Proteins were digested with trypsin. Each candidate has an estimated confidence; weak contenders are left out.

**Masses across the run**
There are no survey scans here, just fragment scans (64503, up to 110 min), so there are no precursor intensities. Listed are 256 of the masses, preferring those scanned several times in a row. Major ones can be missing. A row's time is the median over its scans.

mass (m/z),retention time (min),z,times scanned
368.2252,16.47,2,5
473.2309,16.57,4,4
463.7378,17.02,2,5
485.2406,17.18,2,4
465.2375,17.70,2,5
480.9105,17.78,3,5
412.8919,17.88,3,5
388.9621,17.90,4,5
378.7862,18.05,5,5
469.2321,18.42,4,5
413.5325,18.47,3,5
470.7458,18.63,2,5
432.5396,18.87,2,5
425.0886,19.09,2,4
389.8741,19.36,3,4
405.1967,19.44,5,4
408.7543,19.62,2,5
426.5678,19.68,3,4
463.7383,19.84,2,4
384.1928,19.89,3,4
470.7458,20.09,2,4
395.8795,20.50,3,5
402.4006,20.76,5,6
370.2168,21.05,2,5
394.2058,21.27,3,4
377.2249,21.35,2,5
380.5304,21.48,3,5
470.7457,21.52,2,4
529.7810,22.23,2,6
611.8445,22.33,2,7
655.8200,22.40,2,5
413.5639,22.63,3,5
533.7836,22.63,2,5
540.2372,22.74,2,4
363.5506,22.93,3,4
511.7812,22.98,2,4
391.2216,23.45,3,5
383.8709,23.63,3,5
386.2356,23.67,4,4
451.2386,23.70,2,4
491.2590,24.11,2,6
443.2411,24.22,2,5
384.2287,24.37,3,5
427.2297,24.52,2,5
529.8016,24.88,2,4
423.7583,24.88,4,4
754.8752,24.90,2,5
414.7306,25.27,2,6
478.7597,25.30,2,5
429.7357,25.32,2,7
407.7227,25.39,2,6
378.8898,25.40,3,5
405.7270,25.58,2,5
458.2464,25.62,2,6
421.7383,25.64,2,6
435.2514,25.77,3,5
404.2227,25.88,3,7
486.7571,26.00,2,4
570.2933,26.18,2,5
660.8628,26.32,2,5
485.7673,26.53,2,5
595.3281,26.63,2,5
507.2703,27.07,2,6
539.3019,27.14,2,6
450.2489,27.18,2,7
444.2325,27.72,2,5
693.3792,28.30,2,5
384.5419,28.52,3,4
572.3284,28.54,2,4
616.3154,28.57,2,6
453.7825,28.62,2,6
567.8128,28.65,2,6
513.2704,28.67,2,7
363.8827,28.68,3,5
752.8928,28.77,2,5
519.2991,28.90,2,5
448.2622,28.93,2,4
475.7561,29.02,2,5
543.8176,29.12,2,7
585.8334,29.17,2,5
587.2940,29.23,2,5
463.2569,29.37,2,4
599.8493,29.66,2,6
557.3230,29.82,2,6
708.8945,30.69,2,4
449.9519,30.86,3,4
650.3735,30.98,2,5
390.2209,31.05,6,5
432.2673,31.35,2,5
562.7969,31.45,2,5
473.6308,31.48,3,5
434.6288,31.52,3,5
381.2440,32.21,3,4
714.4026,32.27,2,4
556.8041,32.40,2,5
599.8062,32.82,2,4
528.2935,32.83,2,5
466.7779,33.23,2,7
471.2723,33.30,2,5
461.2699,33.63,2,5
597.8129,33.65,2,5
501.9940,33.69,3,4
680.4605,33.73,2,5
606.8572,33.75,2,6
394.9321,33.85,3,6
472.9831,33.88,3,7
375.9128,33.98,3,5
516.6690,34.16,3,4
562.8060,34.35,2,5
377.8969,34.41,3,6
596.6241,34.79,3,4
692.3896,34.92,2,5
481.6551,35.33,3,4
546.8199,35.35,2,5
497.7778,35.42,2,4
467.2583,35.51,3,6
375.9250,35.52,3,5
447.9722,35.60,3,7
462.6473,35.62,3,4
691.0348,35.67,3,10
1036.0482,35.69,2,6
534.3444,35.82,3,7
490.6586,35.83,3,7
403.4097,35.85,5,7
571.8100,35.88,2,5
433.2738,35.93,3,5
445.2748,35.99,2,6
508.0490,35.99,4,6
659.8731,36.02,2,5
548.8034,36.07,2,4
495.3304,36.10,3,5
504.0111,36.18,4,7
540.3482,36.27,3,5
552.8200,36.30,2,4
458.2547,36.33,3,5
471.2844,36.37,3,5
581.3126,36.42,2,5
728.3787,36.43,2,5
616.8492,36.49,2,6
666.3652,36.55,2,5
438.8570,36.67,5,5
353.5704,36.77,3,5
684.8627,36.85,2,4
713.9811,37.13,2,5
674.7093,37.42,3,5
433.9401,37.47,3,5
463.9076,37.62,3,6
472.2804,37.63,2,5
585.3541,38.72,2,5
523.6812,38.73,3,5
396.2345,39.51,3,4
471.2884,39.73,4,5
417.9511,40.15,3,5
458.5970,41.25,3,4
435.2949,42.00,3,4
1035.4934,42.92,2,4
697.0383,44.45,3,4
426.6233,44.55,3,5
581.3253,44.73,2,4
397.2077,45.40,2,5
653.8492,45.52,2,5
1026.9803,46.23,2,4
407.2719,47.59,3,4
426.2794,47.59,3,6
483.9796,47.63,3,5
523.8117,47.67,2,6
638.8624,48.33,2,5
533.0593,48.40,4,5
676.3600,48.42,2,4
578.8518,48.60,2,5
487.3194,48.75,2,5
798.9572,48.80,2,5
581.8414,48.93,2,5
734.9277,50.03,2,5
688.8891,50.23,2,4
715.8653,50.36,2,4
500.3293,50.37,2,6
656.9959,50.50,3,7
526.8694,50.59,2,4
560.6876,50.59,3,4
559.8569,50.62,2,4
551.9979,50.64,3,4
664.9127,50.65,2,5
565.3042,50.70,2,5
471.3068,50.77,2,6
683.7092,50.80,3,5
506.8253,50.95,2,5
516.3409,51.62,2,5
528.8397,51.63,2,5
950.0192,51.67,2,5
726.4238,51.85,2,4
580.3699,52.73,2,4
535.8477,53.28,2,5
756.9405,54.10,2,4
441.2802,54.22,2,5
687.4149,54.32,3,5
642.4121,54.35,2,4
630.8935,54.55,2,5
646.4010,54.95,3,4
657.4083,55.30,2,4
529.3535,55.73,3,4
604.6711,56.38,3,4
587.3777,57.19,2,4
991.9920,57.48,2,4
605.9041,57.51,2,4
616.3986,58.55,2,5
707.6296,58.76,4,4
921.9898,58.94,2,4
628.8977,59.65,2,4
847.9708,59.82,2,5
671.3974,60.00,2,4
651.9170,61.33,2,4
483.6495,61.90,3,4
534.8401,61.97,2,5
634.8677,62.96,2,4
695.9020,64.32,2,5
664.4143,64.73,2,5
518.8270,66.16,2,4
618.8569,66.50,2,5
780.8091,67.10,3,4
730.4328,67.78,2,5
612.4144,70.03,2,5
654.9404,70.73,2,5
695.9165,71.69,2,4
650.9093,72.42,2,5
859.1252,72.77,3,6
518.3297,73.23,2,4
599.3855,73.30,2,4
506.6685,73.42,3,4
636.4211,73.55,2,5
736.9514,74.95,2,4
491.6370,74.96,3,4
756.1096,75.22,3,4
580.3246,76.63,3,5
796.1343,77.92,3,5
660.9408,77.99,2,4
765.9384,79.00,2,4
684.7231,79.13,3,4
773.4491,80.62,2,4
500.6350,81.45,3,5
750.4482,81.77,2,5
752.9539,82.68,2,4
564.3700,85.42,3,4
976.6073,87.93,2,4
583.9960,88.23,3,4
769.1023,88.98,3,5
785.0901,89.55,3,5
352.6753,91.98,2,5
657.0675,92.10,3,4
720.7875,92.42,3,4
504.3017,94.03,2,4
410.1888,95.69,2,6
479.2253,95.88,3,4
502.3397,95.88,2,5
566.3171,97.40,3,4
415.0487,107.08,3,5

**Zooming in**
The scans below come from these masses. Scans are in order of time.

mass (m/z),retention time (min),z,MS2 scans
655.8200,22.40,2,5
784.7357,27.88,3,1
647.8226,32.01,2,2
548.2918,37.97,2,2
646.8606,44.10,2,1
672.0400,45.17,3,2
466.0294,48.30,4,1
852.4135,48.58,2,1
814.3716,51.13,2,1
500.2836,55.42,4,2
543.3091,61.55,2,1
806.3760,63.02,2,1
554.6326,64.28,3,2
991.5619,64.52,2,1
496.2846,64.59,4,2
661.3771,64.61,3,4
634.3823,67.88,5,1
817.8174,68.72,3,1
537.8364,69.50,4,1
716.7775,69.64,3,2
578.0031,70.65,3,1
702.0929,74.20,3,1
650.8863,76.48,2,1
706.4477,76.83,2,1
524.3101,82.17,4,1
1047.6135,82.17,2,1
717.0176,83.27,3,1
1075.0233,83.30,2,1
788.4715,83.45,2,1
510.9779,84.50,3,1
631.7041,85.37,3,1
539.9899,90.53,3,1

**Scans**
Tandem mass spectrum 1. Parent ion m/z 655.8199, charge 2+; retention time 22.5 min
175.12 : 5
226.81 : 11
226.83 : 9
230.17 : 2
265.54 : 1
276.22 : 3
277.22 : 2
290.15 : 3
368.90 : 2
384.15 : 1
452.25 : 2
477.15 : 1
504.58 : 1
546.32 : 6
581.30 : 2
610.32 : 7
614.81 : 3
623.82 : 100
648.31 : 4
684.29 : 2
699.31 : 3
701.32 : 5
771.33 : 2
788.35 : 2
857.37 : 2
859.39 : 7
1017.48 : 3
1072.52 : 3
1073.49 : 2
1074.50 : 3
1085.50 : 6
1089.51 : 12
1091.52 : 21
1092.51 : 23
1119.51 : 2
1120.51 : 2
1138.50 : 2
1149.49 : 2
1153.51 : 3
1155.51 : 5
Peak annotations:
175.12,y1
290.15,y2
701.32,y6
788.35,y7
859.39,y8
452.25,b1
610.32,b3
684.29,y6-NH3
771.33,y7-NH3
546.32,b3-CH4SO
1072.52,b8-CH4SO
623.82,parent-CH4SO²⁺
Potential peptides:
1) (+304.21)-M(+15.99)ASPGQEDR (90%)

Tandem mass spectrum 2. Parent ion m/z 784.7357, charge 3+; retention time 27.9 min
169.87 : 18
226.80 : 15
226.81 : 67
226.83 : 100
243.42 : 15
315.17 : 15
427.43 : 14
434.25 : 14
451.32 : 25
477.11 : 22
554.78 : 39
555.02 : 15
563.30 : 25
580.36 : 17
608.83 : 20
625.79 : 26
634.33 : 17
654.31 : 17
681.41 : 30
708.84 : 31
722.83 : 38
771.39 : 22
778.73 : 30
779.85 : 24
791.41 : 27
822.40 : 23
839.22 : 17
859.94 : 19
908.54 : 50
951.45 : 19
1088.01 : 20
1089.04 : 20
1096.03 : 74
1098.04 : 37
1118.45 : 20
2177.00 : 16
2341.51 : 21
Peak annotations:
451.32,y1
580.36,y2
681.41,y3
908.54,y6
608.83,y10²⁺
791.41,y15²⁺
859.94,y16²⁺
434.25,b1
563.30,b2
634.33,b3
771.39,b4
625.79,b11²⁺
654.31,b12²⁺
722.83,b13²⁺
779.85,b15²⁺
951.45,b18²⁺
778.73,parent-H2O³⁺
Potential peptides:
1) (+304.21)-EEAHGGGGHGGGHGGLTEK(+304.21) (99%)

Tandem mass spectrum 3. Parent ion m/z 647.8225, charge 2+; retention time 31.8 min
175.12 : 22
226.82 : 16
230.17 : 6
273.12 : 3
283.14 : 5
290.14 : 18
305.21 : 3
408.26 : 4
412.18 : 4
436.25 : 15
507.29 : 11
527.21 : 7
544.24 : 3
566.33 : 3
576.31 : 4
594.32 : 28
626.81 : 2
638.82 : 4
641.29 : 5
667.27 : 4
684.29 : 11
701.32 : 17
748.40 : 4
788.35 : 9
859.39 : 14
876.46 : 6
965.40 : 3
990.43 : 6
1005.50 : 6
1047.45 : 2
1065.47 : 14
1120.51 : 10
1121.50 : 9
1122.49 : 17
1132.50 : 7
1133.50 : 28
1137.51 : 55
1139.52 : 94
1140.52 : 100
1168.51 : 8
Relative to scan 1, this peptide measures about 15.99 Da lighter. Recurring here: scan 1's y1, y2, y6, y7 and y8. Moved by the same mass: scan 1's b1 to 436.25, b3 to 594.32.
Peak annotations:
175.12,y1
290.14,y2
701.32,y6
788.35,y7
859.39,y8
436.25,b1
507.29,b2
594.32,b3
748.40,b5
876.46,b6
1005.50,b7
273.12,y2-NH3
684.29,y6-NH3
576.31,b3-H2O
408.26,a1
566.33,a3
638.82,parent-H2O²⁺
283.14,internal-PGQ
412.18,internal-PGQE
527.21,internal-PGQED
305.21,intact tag
Potential peptides:
1) (+304.21)-MASPGQEDR (99%)

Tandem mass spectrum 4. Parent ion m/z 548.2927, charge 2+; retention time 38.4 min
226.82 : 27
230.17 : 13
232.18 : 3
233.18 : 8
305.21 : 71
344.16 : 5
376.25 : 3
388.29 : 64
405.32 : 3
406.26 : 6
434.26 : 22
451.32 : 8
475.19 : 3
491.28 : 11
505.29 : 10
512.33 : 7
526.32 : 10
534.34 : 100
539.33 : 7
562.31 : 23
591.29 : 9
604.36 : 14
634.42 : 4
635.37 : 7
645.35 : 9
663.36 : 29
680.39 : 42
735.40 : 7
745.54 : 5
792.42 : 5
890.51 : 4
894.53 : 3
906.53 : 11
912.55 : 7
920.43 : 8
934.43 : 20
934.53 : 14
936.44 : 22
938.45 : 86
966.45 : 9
Peak annotations:
591.29,y5
376.25,b1
505.29,b2
604.36,b3
735.40,b4
792.42,b5
344.16,y3-NH3
475.19,y4-NH3
305.21,intact tag
Potential peptides:
1) (+304.21)-AEVMGER (90%)

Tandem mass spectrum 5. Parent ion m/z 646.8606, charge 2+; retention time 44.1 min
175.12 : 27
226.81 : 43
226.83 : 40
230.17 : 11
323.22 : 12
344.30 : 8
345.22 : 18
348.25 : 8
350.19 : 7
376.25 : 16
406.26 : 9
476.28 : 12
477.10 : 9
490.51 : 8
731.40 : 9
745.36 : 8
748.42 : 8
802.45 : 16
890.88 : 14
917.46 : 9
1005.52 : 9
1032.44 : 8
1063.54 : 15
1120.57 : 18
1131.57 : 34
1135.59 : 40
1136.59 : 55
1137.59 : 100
Peak annotations:
175.12,y1
345.22,y3
731.40,y7
917.46,y9
376.25,b1
748.42,b5
1005.52,b8
348.25,a1
Potential peptides:
1) (+304.21)-AGEVSAEGLR (99%)

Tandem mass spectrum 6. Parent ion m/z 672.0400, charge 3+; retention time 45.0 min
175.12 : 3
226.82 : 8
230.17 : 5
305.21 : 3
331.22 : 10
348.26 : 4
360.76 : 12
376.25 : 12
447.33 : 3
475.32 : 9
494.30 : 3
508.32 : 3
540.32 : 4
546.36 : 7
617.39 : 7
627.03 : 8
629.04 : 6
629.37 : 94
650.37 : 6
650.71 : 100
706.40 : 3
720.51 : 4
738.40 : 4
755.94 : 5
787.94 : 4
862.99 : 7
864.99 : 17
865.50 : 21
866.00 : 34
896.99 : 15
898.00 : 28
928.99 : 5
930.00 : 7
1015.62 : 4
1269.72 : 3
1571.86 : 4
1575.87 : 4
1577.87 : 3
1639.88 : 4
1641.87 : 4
Peak annotations:
175.12,y1
720.51,y3
360.76,y3²⁺
540.32,y6²⁺
376.25,b1
475.32,b2
546.36,b3
617.39,b4
1015.62,y6-CH4SO
508.32,y6-CH4SO²⁺
348.26,a1
447.33,a2
650.71,parent-CH4SO³⁺
305.21,intact tag
Potential peptides:
1) (+304.21)-AVAAGM(+15.99)NPM(+15.99)DLK(+304.21)R (90%)

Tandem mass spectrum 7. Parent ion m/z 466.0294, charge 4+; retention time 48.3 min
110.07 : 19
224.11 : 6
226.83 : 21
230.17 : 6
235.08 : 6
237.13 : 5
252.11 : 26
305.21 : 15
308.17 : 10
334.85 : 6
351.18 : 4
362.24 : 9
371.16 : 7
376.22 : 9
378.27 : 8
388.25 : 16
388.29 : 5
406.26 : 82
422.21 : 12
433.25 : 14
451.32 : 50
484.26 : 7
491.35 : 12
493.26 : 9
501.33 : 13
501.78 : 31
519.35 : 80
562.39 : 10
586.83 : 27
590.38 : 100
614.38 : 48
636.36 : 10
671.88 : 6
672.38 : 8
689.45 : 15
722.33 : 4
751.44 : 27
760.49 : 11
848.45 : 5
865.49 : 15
Peak annotations:
451.32,y1
614.38,y2
751.44,y3
376.22,y3²⁺
865.49,y4
433.25,y4²⁺
501.78,y5²⁺
334.85,y5³⁺
586.83,y7²⁺
636.36,y8²⁺
671.88,y9²⁺
406.26,b1
519.35,b2
590.38,b3
689.45,b4
760.49,b5
848.45,y4-NH3
493.26,y5-NH3²⁺
501.33,b2-H2O
378.27,a1
491.35,a2
562.39,a3
224.11,internal-HN-CO
237.13,internal-VH
252.11,internal-HN
308.17,internal-AVH
351.18,internal-VHN
422.21,internal-AVHN
110.07,imm. H
305.21,intact tag
672.38,y9²⁺ iso1
Potential peptides:
1) (+304.21)-TLAVAVHNHYK(+304.21) (99%)

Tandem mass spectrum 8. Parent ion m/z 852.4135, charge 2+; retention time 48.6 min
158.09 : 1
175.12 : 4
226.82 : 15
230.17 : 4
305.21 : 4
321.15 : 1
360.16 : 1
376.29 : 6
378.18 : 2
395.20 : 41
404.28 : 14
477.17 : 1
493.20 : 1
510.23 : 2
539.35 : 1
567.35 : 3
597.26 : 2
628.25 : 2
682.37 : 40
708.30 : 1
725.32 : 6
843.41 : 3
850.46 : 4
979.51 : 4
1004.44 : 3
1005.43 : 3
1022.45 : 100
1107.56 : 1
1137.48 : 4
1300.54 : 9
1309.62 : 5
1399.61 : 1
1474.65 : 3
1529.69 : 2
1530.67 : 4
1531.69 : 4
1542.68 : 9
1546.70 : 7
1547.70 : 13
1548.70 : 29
Peak annotations:
175.12,y1
395.20,y3
510.23,y4
597.26,y5
725.32,y6
1022.45,y9
1137.48,y10
1300.54,y11
404.28,b1
567.35,b2
682.37,b3
850.46,b5
1107.56,b7
1309.62,b9
158.09,y1-NH3
321.15,y2-NH3
378.18,y3-NH3
493.20,y4-NH3
708.30,y6-NH3
1004.44,y9-H2O
1005.43,y9-NH3
376.29,a1
539.35,a2
843.41,parent-H2O²⁺
628.25,internal-PAEQSD
305.21,intact tag
Potential peptides:
1) (+304.21)-VYDPAEQSDGYR (99%)

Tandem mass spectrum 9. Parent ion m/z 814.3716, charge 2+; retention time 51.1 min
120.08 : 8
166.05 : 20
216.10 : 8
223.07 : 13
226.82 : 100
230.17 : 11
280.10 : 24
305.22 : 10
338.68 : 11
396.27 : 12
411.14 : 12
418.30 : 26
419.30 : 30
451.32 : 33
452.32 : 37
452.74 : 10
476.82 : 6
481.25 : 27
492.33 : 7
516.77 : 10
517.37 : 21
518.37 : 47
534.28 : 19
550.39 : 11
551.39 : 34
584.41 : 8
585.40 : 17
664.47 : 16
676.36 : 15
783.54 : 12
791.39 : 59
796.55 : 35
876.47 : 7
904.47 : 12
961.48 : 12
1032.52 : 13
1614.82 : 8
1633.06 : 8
Peak annotations:
166.05,y1
223.07,y2
280.10,y3
411.14,y4
534.28,b2
676.36,b4
791.39,b5
904.47,b6
961.48,b7
1032.52,b8
216.10,y3-CH4SO
305.22,intact tag
Potential peptides:
1) (+304.21)-NDAADLGAAGGMGGM(+15.99) (99%)

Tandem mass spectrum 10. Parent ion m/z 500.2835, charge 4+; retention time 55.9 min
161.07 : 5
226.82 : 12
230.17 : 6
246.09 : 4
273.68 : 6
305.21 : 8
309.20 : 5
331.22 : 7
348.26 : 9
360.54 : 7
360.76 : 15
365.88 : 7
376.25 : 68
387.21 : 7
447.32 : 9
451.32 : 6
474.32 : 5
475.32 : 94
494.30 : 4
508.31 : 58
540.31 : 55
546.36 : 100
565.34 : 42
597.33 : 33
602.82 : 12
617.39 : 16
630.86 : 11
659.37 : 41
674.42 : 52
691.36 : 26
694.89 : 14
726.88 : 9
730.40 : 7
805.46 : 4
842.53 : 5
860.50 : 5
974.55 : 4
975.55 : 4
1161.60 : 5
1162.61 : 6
Against scan 6, the neutral mass is about 15.99 Da lighter. Recurring here: scan 6's b1, b2, b3, b4, y3²⁺ and y6²⁺.
Peak annotations:
360.76,y3²⁺
540.31,y6²⁺
360.54,y6³⁺
597.33,y7²⁺
691.36,y9²⁺
726.88,y10²⁺
376.25,b1
475.32,b2
546.36,b3
617.39,b4
674.42,b5
805.46,b6
508.31,y6-CH4SO²⁺
565.34,y7-CH4SO²⁺
659.37,y9-CH4SO²⁺
694.89,y10-CH4SO²⁺
348.26,a1
447.32,a2
246.09,internal-MN
305.21,intact tag
Potential peptides:
1) (+304.21)-AVAAGMNPM(+15.99)DLK(+304.21)R (99%)

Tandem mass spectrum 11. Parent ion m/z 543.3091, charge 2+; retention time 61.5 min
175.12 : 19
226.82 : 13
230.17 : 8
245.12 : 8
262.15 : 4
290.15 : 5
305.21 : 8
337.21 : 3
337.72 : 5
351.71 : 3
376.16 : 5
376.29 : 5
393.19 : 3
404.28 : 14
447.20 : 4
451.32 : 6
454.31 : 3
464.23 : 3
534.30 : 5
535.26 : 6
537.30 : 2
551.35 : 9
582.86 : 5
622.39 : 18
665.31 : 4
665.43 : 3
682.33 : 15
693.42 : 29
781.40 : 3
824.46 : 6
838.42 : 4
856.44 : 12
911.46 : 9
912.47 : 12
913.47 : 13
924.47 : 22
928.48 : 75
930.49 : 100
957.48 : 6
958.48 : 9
Peak annotations:
175.12,y1
262.15,y2
393.19,y3
464.23,y4
535.26,y5
682.33,y6
404.28,b1
551.35,b2
622.39,b3
693.42,b4
824.46,b5
245.12,y2-NH3
376.16,y3-NH3
447.20,y4-NH3
665.31,y6-NH3
376.29,a1
665.43,a4
534.30,parent-H2O²⁺
290.15,internal-FAA
305.21,intact tag
Potential peptides:
1) (+304.21)-VFAAMSR (99%)

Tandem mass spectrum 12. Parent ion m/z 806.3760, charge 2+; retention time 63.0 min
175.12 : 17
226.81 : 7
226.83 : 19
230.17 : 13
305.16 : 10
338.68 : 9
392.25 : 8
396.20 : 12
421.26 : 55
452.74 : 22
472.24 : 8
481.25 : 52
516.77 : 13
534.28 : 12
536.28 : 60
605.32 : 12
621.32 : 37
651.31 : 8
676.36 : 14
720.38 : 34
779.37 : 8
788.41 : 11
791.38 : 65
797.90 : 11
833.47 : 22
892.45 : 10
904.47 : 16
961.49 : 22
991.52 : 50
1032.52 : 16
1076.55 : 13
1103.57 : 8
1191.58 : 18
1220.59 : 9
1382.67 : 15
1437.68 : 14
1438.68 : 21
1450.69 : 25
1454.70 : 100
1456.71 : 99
Compared with scan 9, the neutral mass is about 15.99 Da lighter. Recurring here: scan 9's b2, b4, b5, b6, b7 and b8.
Peak annotations:
534.28,b2
605.32,b3
676.36,b4
791.38,b5
904.47,b6
961.49,b7
1032.52,b8
1103.57,b9
Potential peptides:
1) (+304.21)-NDAADLGAAGGMGGM (99%)

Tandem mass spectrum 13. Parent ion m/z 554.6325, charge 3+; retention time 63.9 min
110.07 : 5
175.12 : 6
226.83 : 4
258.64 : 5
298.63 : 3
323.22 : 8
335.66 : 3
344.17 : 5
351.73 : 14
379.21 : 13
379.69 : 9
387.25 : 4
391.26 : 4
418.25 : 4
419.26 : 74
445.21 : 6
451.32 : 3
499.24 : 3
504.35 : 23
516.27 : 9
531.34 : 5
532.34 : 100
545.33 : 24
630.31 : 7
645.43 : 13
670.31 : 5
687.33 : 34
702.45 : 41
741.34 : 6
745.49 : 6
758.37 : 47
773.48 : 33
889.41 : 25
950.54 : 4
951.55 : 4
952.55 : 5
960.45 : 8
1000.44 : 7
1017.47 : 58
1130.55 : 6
Peak annotations:
175.12,y1
379.21,y3
516.27,y4
258.64,y4²⁺
630.31,y5
687.33,y6
344.17,y6²⁺
758.37,y7
379.69,y7²⁺
889.41,y8
445.21,y8²⁺
960.45,y9
1017.47,y10
1130.55,y11
419.26,b1
532.34,b2
645.43,b3
702.45,b4
773.48,b5
499.24,y4-NH3
670.31,y6-NH3
335.66,y6-NH3²⁺
741.34,y7-NH3
1000.44,y10-NH3
391.26,a1
504.35,a2
745.49,a5
110.07,imm. H
Potential peptides:
1) (+304.21)-NIIGAMAGNHGFR (99%)

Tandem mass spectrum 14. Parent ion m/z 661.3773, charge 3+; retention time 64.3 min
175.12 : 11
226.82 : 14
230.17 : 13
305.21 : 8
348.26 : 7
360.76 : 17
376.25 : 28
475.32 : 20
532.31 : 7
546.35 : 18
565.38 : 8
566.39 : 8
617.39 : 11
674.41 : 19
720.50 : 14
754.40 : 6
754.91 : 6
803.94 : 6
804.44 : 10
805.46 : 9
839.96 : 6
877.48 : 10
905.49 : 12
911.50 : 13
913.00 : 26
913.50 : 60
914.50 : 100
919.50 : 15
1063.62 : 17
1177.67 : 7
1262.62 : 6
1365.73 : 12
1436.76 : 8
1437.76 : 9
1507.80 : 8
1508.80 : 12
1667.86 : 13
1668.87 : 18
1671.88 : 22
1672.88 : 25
Against scan 10, this peptide measures about 15.99 Da lighter. Shared peaks include that scan's b1, b2, b3, b4, b5, b6 and y3²⁺. Moved by the same mass, divided by the ion's charge: that scan's y6²⁺ to 532.31.
Peak annotations:
175.12,y1
720.50,y3
360.76,y3²⁺
1063.62,y6
532.31,y6²⁺
1177.67,y7
1365.73,y9
1436.76,y10
1507.80,y11
754.40,y11²⁺
803.94,y12²⁺
376.25,b1
475.32,b2
546.35,b3
617.39,b4
674.41,b5
805.46,b6
919.50,b7
1262.62,b10
348.26,a1
305.21,intact tag
754.91,y11²⁺ iso1
804.44,y12²⁺ iso1
1437.76,y10 iso1
1508.80,y11 iso1
Potential peptides:
1) (+304.21)-AVAAGMNPMDLK(+304.21)R (99%)

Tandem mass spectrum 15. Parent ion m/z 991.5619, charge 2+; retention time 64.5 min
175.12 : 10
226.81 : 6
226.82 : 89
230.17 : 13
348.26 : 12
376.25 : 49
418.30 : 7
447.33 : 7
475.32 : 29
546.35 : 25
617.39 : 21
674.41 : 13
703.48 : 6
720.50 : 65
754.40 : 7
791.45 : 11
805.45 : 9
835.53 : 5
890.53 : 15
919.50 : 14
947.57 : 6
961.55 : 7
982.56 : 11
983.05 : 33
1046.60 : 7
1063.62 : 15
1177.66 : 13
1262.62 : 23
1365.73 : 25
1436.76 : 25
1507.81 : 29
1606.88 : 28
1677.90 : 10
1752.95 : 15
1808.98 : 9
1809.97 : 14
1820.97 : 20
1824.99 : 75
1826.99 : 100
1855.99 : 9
Same neutral mass as scan 14, at another charge and at about the same time. Recurring here: that scan's y1, y3, y6, y7, y9, y10, y11 and y11²⁺.
Peak annotations:
175.12,y1
720.50,y3
835.53,y4
1063.62,y6
1177.66,y7
1365.73,y9
1436.76,y10
1507.81,y11
754.40,y11²⁺
1606.88,y12
376.25,b1
475.32,b2
546.35,b3
617.39,b4
674.41,b5
805.45,b6
919.50,b7
1262.62,b10
703.48,y3-NH3
1046.60,y6-NH3
348.26,a1
447.33,a2
982.56,parent-H2O²⁺
983.05,parent-NH3²⁺
Potential peptides:
1) (+304.21)-AVAAGMNPMDLK(+304.21)R (99%)

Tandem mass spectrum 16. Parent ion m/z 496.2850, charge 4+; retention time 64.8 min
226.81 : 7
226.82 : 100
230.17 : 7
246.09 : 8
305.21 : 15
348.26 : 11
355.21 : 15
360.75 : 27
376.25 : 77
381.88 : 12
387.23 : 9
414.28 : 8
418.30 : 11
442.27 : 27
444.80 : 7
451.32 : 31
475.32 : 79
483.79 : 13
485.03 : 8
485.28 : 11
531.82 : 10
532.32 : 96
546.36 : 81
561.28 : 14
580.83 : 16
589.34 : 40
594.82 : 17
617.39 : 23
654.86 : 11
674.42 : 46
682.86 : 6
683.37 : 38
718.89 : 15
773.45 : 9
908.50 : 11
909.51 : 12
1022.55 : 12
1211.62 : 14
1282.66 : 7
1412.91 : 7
Same neutral mass as scan 14, in a different charge state and at about the same time. The peaks in common include scan 14's b1, b2, b3, b4, b5, y3²⁺ and y6²⁺.
Peak annotations:
360.75,y3²⁺
483.79,y5²⁺
532.32,y6²⁺
355.21,y6³⁺
589.34,y7²⁺
654.86,y8²⁺
683.37,y9²⁺
718.89,y10²⁺
376.25,b1
475.32,b2
546.36,b3
617.39,b4
674.42,b5
580.83,y7-NH3²⁺
348.26,a1
246.09,internal-MN
305.21,intact tag
Potential peptides:
1) (+304.21)-AVAAGMNPMDLK(+304.21)R (99%)

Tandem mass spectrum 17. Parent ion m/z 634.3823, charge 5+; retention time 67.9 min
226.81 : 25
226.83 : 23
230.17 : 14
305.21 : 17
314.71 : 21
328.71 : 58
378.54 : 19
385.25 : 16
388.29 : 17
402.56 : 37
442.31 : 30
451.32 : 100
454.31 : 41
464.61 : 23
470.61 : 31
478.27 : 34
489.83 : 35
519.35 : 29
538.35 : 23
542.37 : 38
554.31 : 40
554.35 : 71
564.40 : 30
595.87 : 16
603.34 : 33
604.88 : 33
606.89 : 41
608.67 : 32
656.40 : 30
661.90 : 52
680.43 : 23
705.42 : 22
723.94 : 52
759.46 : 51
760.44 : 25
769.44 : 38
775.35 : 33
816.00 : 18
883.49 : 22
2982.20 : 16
Peak annotations:
451.32,y1
442.31,y2²⁺
542.37,y4²⁺
606.89,y5²⁺
680.43,y6²⁺
723.94,y7²⁺
759.46,y8²⁺
816.00,y9²⁺
454.31,b3²⁺
489.83,b4²⁺
554.35,b5²⁺
604.88,b6²⁺
661.90,b7²⁺
705.42,b8²⁺
769.44,b9²⁺
595.87,b6-H2O²⁺
760.44,b9-H2O²⁺
305.21,intact tag
Potential peptides:
1) (+304.21)-K(+304.21)AVAETNSQLASFESIK(+304.21)K(+304.21) (99%)

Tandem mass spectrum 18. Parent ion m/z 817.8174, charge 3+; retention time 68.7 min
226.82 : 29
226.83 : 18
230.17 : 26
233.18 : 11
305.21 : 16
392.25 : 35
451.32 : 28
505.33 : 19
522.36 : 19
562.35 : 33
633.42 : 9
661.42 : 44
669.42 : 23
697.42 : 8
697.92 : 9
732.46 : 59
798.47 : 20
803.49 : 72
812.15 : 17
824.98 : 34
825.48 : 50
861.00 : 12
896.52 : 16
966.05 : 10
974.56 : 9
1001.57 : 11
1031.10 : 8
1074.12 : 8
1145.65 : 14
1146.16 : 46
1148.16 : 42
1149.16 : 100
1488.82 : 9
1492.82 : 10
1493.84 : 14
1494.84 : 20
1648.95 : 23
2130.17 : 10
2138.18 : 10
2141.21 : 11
Peak annotations:
451.32,y1
522.36,y2
669.42,y3
798.47,y4
697.42,y6²⁺
1648.95,y9
824.98,y9²⁺
392.25,b1
505.33,b2
562.35,b3
661.42,b4
732.46,b5
803.49,b6
633.42,a4
812.15,parent-NH3³⁺
305.21,intact tag
697.92,y6²⁺ iso1
825.48,y9²⁺ iso1
Potential peptides:
1) (+304.21)-SLGVAAPGTYK(+304.21)EFAK(+304.21) (99%)

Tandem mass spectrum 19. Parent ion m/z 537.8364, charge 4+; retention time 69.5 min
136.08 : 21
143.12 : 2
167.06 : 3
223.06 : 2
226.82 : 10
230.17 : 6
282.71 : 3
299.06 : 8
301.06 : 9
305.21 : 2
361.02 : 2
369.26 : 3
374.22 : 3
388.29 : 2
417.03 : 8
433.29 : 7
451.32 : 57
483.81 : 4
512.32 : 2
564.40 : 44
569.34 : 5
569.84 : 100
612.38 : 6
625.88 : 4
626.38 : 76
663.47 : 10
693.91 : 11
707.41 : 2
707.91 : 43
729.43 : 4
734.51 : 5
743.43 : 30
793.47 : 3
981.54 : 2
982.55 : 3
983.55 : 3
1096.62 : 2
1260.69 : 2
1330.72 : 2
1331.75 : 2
Peak annotations:
451.32,y1
564.40,y2
282.71,y2²⁺
663.47,y3
734.51,y4
369.26,b1²⁺
433.29,b2²⁺
483.81,b3²⁺
512.32,b4²⁺
569.84,b5²⁺
626.38,b6²⁺
707.91,b7²⁺
743.43,b8²⁺
136.08,imm. Y
305.21,intact tag
Potential peptides:
1) (+304.21)-K(+304.21)QTGDLYAVLK(+304.21) (99%)

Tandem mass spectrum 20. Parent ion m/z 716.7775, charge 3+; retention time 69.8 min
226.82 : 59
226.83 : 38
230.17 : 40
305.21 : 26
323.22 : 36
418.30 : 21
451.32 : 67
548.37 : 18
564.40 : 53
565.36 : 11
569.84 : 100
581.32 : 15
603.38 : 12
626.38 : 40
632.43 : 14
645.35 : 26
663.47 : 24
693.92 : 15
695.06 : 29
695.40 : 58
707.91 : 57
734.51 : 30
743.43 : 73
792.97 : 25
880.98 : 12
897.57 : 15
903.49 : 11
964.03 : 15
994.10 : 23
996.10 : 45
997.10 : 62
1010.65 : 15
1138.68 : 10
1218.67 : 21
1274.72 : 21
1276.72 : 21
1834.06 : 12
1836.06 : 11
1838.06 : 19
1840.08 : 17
The same neutral mass as scan 19, in a different charge state and at about the same time. Recurring here: scan 19's b5²⁺, b6²⁺, b7²⁺, b8²⁺, y1, y2, y3 and y4.
Peak annotations:
451.32,y1
564.40,y2
663.47,y3
734.51,y4
897.57,y5
1010.65,y6
569.84,b5²⁺
626.38,b6²⁺
707.91,b7²⁺
743.43,b8²⁺
792.97,b9²⁺
305.21,intact tag
Potential peptides:
1) (+304.21)-K(+304.21)QTGDLYAVLK(+304.21) (99%)

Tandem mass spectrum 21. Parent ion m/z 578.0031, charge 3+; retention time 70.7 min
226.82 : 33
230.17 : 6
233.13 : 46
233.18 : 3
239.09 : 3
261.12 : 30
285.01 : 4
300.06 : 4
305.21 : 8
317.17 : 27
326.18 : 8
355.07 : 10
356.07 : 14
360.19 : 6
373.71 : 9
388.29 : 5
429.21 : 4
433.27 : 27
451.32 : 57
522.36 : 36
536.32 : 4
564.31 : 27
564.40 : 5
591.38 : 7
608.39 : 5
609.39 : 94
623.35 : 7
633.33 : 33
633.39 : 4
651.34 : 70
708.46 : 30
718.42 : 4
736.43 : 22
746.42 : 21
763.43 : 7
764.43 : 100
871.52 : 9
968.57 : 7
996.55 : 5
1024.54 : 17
Peak annotations:
451.32,y1
522.36,y2
609.39,y3
708.46,y4
871.52,y5
968.57,y6
433.27,b1
564.31,b2
651.34,b3
764.43,b4
1024.54,b6
591.38,y3-H2O
633.33,b3-H2O
746.42,b4-H2O
536.32,a2
623.35,a3
736.43,a4
996.55,a6
233.13,internal-PY-CO
261.12,internal-PY
360.19,internal-PYV
305.21,intact tag
Potential peptides:
1) (+304.21)-QMSLPYVSAK(+304.21) (99%)

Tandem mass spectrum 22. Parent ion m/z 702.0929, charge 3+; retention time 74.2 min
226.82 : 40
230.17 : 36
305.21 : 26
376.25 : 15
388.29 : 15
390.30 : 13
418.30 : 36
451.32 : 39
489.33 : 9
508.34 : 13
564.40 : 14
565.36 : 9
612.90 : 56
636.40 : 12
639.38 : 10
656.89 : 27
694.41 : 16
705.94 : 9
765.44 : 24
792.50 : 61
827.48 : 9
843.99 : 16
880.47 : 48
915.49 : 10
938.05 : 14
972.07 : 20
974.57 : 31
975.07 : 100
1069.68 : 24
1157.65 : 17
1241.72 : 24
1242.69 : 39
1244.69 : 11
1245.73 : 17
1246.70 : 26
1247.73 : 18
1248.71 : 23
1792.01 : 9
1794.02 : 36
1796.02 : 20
Peak annotations:
451.32,y1
564.40,y2
792.50,y4
612.90,y5²⁺
705.94,y7²⁺
843.99,y9²⁺
418.30,b1
565.36,b2
694.41,b3
765.44,b4
880.47,b5
656.89,b6²⁺
827.48,b9²⁺
390.30,a1
305.21,intact tag
Potential peptides:
1) (+304.21)-IFEAN(+0.98)K(+304.21)PMLK(+304.21) (99%)

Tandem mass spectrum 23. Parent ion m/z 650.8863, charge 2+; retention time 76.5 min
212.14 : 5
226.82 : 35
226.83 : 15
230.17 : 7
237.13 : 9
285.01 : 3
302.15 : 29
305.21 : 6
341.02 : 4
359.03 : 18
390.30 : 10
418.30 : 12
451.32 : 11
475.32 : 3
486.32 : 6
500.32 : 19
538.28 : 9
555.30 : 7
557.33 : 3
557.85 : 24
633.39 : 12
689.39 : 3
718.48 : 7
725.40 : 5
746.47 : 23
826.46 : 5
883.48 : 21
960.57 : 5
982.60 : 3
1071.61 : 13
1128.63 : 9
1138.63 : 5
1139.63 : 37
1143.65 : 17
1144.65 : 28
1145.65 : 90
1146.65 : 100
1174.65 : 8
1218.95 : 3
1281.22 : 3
Peak annotations:
302.15,y2
555.30,y4
725.40,y6
826.46,y7
883.48,y8
418.30,b1
475.32,b2
633.39,b4
746.47,b5
500.32,b7²⁺
538.28,y4-NH3
982.60,b7-NH3
390.30,a1
718.48,a5
305.21,intact tag
Potential peptides:
1) (+304.21)-IGTGLPRPW (99%)

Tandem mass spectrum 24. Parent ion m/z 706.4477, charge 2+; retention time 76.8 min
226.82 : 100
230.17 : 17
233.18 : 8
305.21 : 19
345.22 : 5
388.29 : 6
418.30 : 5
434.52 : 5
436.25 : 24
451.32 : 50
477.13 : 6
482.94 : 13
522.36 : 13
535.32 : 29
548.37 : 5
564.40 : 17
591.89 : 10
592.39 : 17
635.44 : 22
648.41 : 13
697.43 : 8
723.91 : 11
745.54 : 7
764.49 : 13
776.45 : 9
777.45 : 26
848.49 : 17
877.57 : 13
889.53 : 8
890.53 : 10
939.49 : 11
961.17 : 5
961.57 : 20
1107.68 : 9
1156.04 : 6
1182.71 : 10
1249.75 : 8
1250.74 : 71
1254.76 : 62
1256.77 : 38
Peak annotations:
451.32,y1
564.40,y2
635.44,y3
764.49,y4
877.57,y5
436.25,b1
535.32,b2
648.41,b3
777.45,b4
848.49,b5
961.57,b6
697.43,parent-H2O²⁺
305.21,intact tag
Potential peptides:
1) (+304.21)-MVIEALK(+304.21) (45%)
2) (+304.21)-MVIEAIK(+304.21) (45%)
I/L variants: identical fragment masses.

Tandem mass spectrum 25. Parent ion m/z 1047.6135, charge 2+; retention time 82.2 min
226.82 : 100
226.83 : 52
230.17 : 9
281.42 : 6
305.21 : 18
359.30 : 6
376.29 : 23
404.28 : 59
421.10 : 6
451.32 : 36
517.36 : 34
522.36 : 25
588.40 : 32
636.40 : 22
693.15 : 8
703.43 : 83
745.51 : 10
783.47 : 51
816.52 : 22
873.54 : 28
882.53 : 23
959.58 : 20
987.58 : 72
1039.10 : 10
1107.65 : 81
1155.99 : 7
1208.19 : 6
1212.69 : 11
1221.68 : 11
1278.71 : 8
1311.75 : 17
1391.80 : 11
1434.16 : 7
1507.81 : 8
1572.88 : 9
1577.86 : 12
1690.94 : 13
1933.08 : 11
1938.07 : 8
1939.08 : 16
Peak annotations:
451.32,y1
522.36,y2
636.40,y3
783.47,y4
882.53,y5
1107.65,y7
1221.68,y8
1278.71,y9
1391.80,y10
1577.86,y12
1690.94,y13
404.28,b1
517.36,b2
588.40,b3
703.43,b4
816.52,b5
873.54,b6
987.58,b7
1212.69,b9
1311.75,b10
1572.88,b12
376.29,a1
959.58,a7
1039.10,parent-NH3²⁺
305.21,intact tag
Potential peptides:
1) (+304.21)-VLADIGNPQVFNAK(+304.21) (99%)

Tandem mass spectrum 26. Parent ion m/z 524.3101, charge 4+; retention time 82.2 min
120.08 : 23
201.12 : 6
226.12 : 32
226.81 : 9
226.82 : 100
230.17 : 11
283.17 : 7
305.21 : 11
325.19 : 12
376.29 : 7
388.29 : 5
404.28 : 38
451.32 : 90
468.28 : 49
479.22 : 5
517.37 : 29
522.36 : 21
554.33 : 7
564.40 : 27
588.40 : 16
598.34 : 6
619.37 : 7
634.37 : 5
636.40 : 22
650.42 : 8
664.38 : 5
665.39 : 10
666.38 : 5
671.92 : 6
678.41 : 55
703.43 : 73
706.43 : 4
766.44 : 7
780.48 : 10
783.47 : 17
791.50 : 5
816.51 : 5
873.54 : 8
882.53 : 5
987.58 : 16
The same neutral mass as scan 25, at another charge and at about the same time. Shared peaks include scan 25's b5, b6, b7, y1, y2, y3, y4 and y5.
Peak annotations:
451.32,y1
522.36,y2
636.40,y3
783.47,y4
882.53,y5
554.33,y7²⁺
404.28,b1
517.37,b2
588.40,b3
703.43,b4
816.51,b5
873.54,b6
987.58,b7
619.37,y3-NH3
766.44,y4-NH3
376.29,a1
226.12,internal-PQ
325.19,internal-PQV
120.08,imm. F
305.21,intact tag
Potential peptides:
1) (+304.21)-VLADIGNPQVFNAK(+304.21) (99%)

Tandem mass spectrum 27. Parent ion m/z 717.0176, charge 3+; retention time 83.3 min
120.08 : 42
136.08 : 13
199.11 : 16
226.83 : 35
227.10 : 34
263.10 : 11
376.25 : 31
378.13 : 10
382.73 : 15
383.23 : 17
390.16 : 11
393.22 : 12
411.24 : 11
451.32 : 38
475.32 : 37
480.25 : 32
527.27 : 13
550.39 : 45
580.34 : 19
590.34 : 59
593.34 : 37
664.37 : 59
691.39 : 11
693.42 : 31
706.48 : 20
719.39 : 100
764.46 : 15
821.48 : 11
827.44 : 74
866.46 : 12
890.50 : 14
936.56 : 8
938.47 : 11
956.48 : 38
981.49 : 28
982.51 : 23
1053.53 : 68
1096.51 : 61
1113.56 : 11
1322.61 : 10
Peak annotations:
393.22,y3
480.25,y4
593.34,y5
664.37,y6
827.44,y7
956.48,y8
1053.53,y9
527.27,y9²⁺
376.25,b1
475.32,b2
590.34,b3
719.39,b4
866.46,b5
1096.51,b7
1322.61,b9
938.47,y8-H2O
691.39,a4
199.11,internal-PE-CO
227.10,internal-PE
263.10,internal-FD
378.13,internal-FDD
390.16,internal-PEY
120.08,imm. F
136.08,imm. Y
Potential peptides:
1) (+304.21)-AVDEFDDPEYALSFAR (99%)

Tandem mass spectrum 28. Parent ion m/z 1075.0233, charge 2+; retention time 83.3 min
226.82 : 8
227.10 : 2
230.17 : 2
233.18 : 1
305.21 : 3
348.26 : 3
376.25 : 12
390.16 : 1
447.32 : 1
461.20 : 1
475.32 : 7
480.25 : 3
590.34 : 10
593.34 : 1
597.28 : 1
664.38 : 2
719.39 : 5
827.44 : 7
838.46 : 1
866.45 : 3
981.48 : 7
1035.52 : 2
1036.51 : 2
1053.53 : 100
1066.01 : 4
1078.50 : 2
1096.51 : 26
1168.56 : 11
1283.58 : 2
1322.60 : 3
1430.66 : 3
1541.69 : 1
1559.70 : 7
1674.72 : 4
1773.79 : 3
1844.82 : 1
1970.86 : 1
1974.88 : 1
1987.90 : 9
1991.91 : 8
Same neutral mass as scan 27, in a different charge state and at about the same time. Shared peaks include that scan's b5, b7, b9, y4, y5, y6, y7 and y9.
Peak annotations:
480.25,y4
593.34,y5
664.38,y6
827.44,y7
1053.53,y9
1168.56,y10
1283.58,y11
1430.66,y12
1559.70,y13
1674.72,y14
1773.79,y15
376.25,b1
475.32,b2
590.34,b3
719.39,b4
866.45,b5
981.48,b6
1096.51,b7
1322.60,b9
1035.52,y9-H2O
1036.51,y9-NH3
1541.69,y13-H2O
1078.50,b7-H2O
348.26,a1
447.32,a2
838.46,a5
1066.01,parent-H2O²⁺
227.10,internal-PE
390.16,internal-PEY
461.20,internal-PEYA
305.21,intact tag
Potential peptides:
1) (+304.21)-AVDEFDDPEYALSFAR (99%)

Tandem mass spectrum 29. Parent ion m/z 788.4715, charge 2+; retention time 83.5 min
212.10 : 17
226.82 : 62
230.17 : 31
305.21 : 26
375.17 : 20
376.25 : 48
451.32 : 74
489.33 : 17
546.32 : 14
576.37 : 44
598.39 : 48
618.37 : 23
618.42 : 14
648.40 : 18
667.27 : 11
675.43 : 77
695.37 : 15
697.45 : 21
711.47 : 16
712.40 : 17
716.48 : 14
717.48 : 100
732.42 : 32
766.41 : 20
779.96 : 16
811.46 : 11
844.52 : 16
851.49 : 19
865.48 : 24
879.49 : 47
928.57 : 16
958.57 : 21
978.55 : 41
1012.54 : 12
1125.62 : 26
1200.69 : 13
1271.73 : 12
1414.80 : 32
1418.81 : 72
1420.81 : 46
Peak annotations:
451.32,y1
598.39,y2
697.45,y3
844.52,y4
958.57,y5
1200.69,y7
376.25,b1
489.33,b2
618.37,b3
732.42,b4
879.49,b5
978.55,b6
1125.62,b7
851.49,a5
779.96,parent-NH3²⁺
305.21,intact tag
Potential peptides:
1) (+304.21)-ALENFVFK(+304.21) (95%)
Likely co-fragmented peptide: (+304.21)-VTLVPNYYEAVVNM(+15.99)K(+304.21) (3+, m/z 788.77): b3 618.42, y3 712.40, b4 717.48, y4 811.46, b6 928.57

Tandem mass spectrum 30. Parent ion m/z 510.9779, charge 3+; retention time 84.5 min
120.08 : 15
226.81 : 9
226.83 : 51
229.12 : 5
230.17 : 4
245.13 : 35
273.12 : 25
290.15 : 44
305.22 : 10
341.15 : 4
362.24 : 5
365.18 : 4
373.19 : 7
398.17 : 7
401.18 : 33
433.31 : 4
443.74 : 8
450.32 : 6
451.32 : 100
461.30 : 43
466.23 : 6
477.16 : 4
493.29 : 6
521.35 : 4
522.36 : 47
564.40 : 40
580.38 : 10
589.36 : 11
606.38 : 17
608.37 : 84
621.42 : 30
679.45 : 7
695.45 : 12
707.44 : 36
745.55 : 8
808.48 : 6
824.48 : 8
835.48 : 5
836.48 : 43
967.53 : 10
Peak annotations:
451.32,y1
564.40,y2
695.45,y3
824.48,y4
362.24,b1
461.30,b2
608.37,b3
707.44,b4
836.48,b5
967.53,b6
433.31,a2
580.38,a3
679.45,a4
229.12,internal-VE
120.08,imm. F
305.22,intact tag
Potential peptides:
1) (+304.21)-GVFVEMLK(+304.21) (99%)

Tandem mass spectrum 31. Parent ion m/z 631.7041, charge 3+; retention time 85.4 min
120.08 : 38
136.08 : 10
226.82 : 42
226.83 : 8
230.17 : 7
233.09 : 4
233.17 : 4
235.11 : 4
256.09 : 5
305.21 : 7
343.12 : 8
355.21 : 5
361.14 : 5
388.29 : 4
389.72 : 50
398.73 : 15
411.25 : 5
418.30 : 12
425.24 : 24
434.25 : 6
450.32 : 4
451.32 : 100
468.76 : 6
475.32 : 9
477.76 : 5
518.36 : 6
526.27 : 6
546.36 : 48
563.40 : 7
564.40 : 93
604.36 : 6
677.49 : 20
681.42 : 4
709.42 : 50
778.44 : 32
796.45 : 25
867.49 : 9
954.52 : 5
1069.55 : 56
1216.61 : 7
Peak annotations:
451.32,y1
564.40,y2
677.49,y3
418.30,b1
475.32,b2
546.36,b3
709.42,b4
796.45,b5
867.49,b6
954.52,b7
1069.55,b8
1216.61,b9
778.44,b5-H2O
518.36,a3
681.42,a4
235.11,internal-AY
361.14,internal-SASD
120.08,imm. F
136.08,imm. Y
305.21,intact tag
Potential peptides:
1) (+304.21)-LGAYSASDFLLK(+304.21) (99%)

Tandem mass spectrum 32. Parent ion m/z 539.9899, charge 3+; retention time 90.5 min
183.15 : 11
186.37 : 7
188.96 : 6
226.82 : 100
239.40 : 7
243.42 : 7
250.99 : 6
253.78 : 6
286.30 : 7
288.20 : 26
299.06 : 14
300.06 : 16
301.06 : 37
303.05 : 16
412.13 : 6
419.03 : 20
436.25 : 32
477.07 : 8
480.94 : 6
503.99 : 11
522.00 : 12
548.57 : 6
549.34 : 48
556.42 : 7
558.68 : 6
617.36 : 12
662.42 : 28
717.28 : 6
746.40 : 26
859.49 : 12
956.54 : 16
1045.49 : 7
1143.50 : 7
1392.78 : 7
Peak annotations:
288.20,y2
617.36,y5
746.40,y6
859.49,y7
956.54,y8
436.25,b1
549.34,b2
662.42,b3
Potential peptides:
1) (+304.21)-MILPLEITDLR (99%)

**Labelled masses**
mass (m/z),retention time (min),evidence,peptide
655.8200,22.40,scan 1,(+304.21)-M(+15.99)ASPGQEDR
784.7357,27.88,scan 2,(+304.21)-EEAHGGGGHGGGHGGLTEK(+304.21)
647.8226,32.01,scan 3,(+304.21)-MASPGQEDR
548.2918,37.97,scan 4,(+304.21)-AEVMGER
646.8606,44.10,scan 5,(+304.21)-AGEVSAEGLR
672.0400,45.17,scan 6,(+304.21)-AVAAGM(+15.99)NPM(+15.99)DLK(+304.21)R
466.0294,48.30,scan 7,(+304.21)-TLAVAVHNHYK(+304.21)
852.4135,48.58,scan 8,(+304.21)-VYDPAEQSDGYR
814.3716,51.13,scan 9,(+304.21)-NDAADLGAAGGMGGM(+15.99)
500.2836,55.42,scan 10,(+304.21)-AVAAGMNPM(+15.99)DLK(+304.21)R
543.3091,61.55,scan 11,(+304.21)-VFAAMSR
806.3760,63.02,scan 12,(+304.21)-NDAADLGAAGGMGGM
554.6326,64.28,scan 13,(+304.21)-NIIGAMAGNHGFR
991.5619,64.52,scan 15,(+304.21)-AVAAGMNPMDLK(+304.21)R
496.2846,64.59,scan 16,(+304.21)-AVAAGMNPMDLK(+304.21)R
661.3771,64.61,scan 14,(+304.21)-AVAAGMNPMDLK(+304.21)R
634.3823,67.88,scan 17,(+304.21)-K(+304.21)AVAETNSQLASFESIK(+304.21)K(+304.21)
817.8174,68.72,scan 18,(+304.21)-SLGVAAPGTYK(+304.21)EFAK(+304.21)
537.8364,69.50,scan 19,(+304.21)-K(+304.21)QTGDLYAVLK(+304.21)
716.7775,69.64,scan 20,(+304.21)-K(+304.21)QTGDLYAVLK(+304.21)
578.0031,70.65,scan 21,(+304.21)-QMSLPYVSAK(+304.21)
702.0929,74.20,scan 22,(+304.21)-IFEAN(+0.98)K(+304.21)PMLK(+304.21)
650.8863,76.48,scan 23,(+304.21)-IGTGLPRPW
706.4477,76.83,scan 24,(+304.21)-MVIEALK(+304.21) (I or L uncertain)
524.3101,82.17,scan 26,(+304.21)-VLADIGNPQVFNAK(+304.21)
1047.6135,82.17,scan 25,(+304.21)-VLADIGNPQVFNAK(+304.21)
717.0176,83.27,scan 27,(+304.21)-AVDEFDDPEYALSFAR
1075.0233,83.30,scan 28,(+304.21)-AVDEFDDPEYALSFAR
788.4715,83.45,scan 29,(+304.21)-ALENFVFK(+304.21)
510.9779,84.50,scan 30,(+304.21)-GVFVEMLK(+304.21)
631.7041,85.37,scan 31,(+304.21)-LGAYSASDFLLK(+304.21)
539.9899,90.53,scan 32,(+304.21)-MILPLEITDLR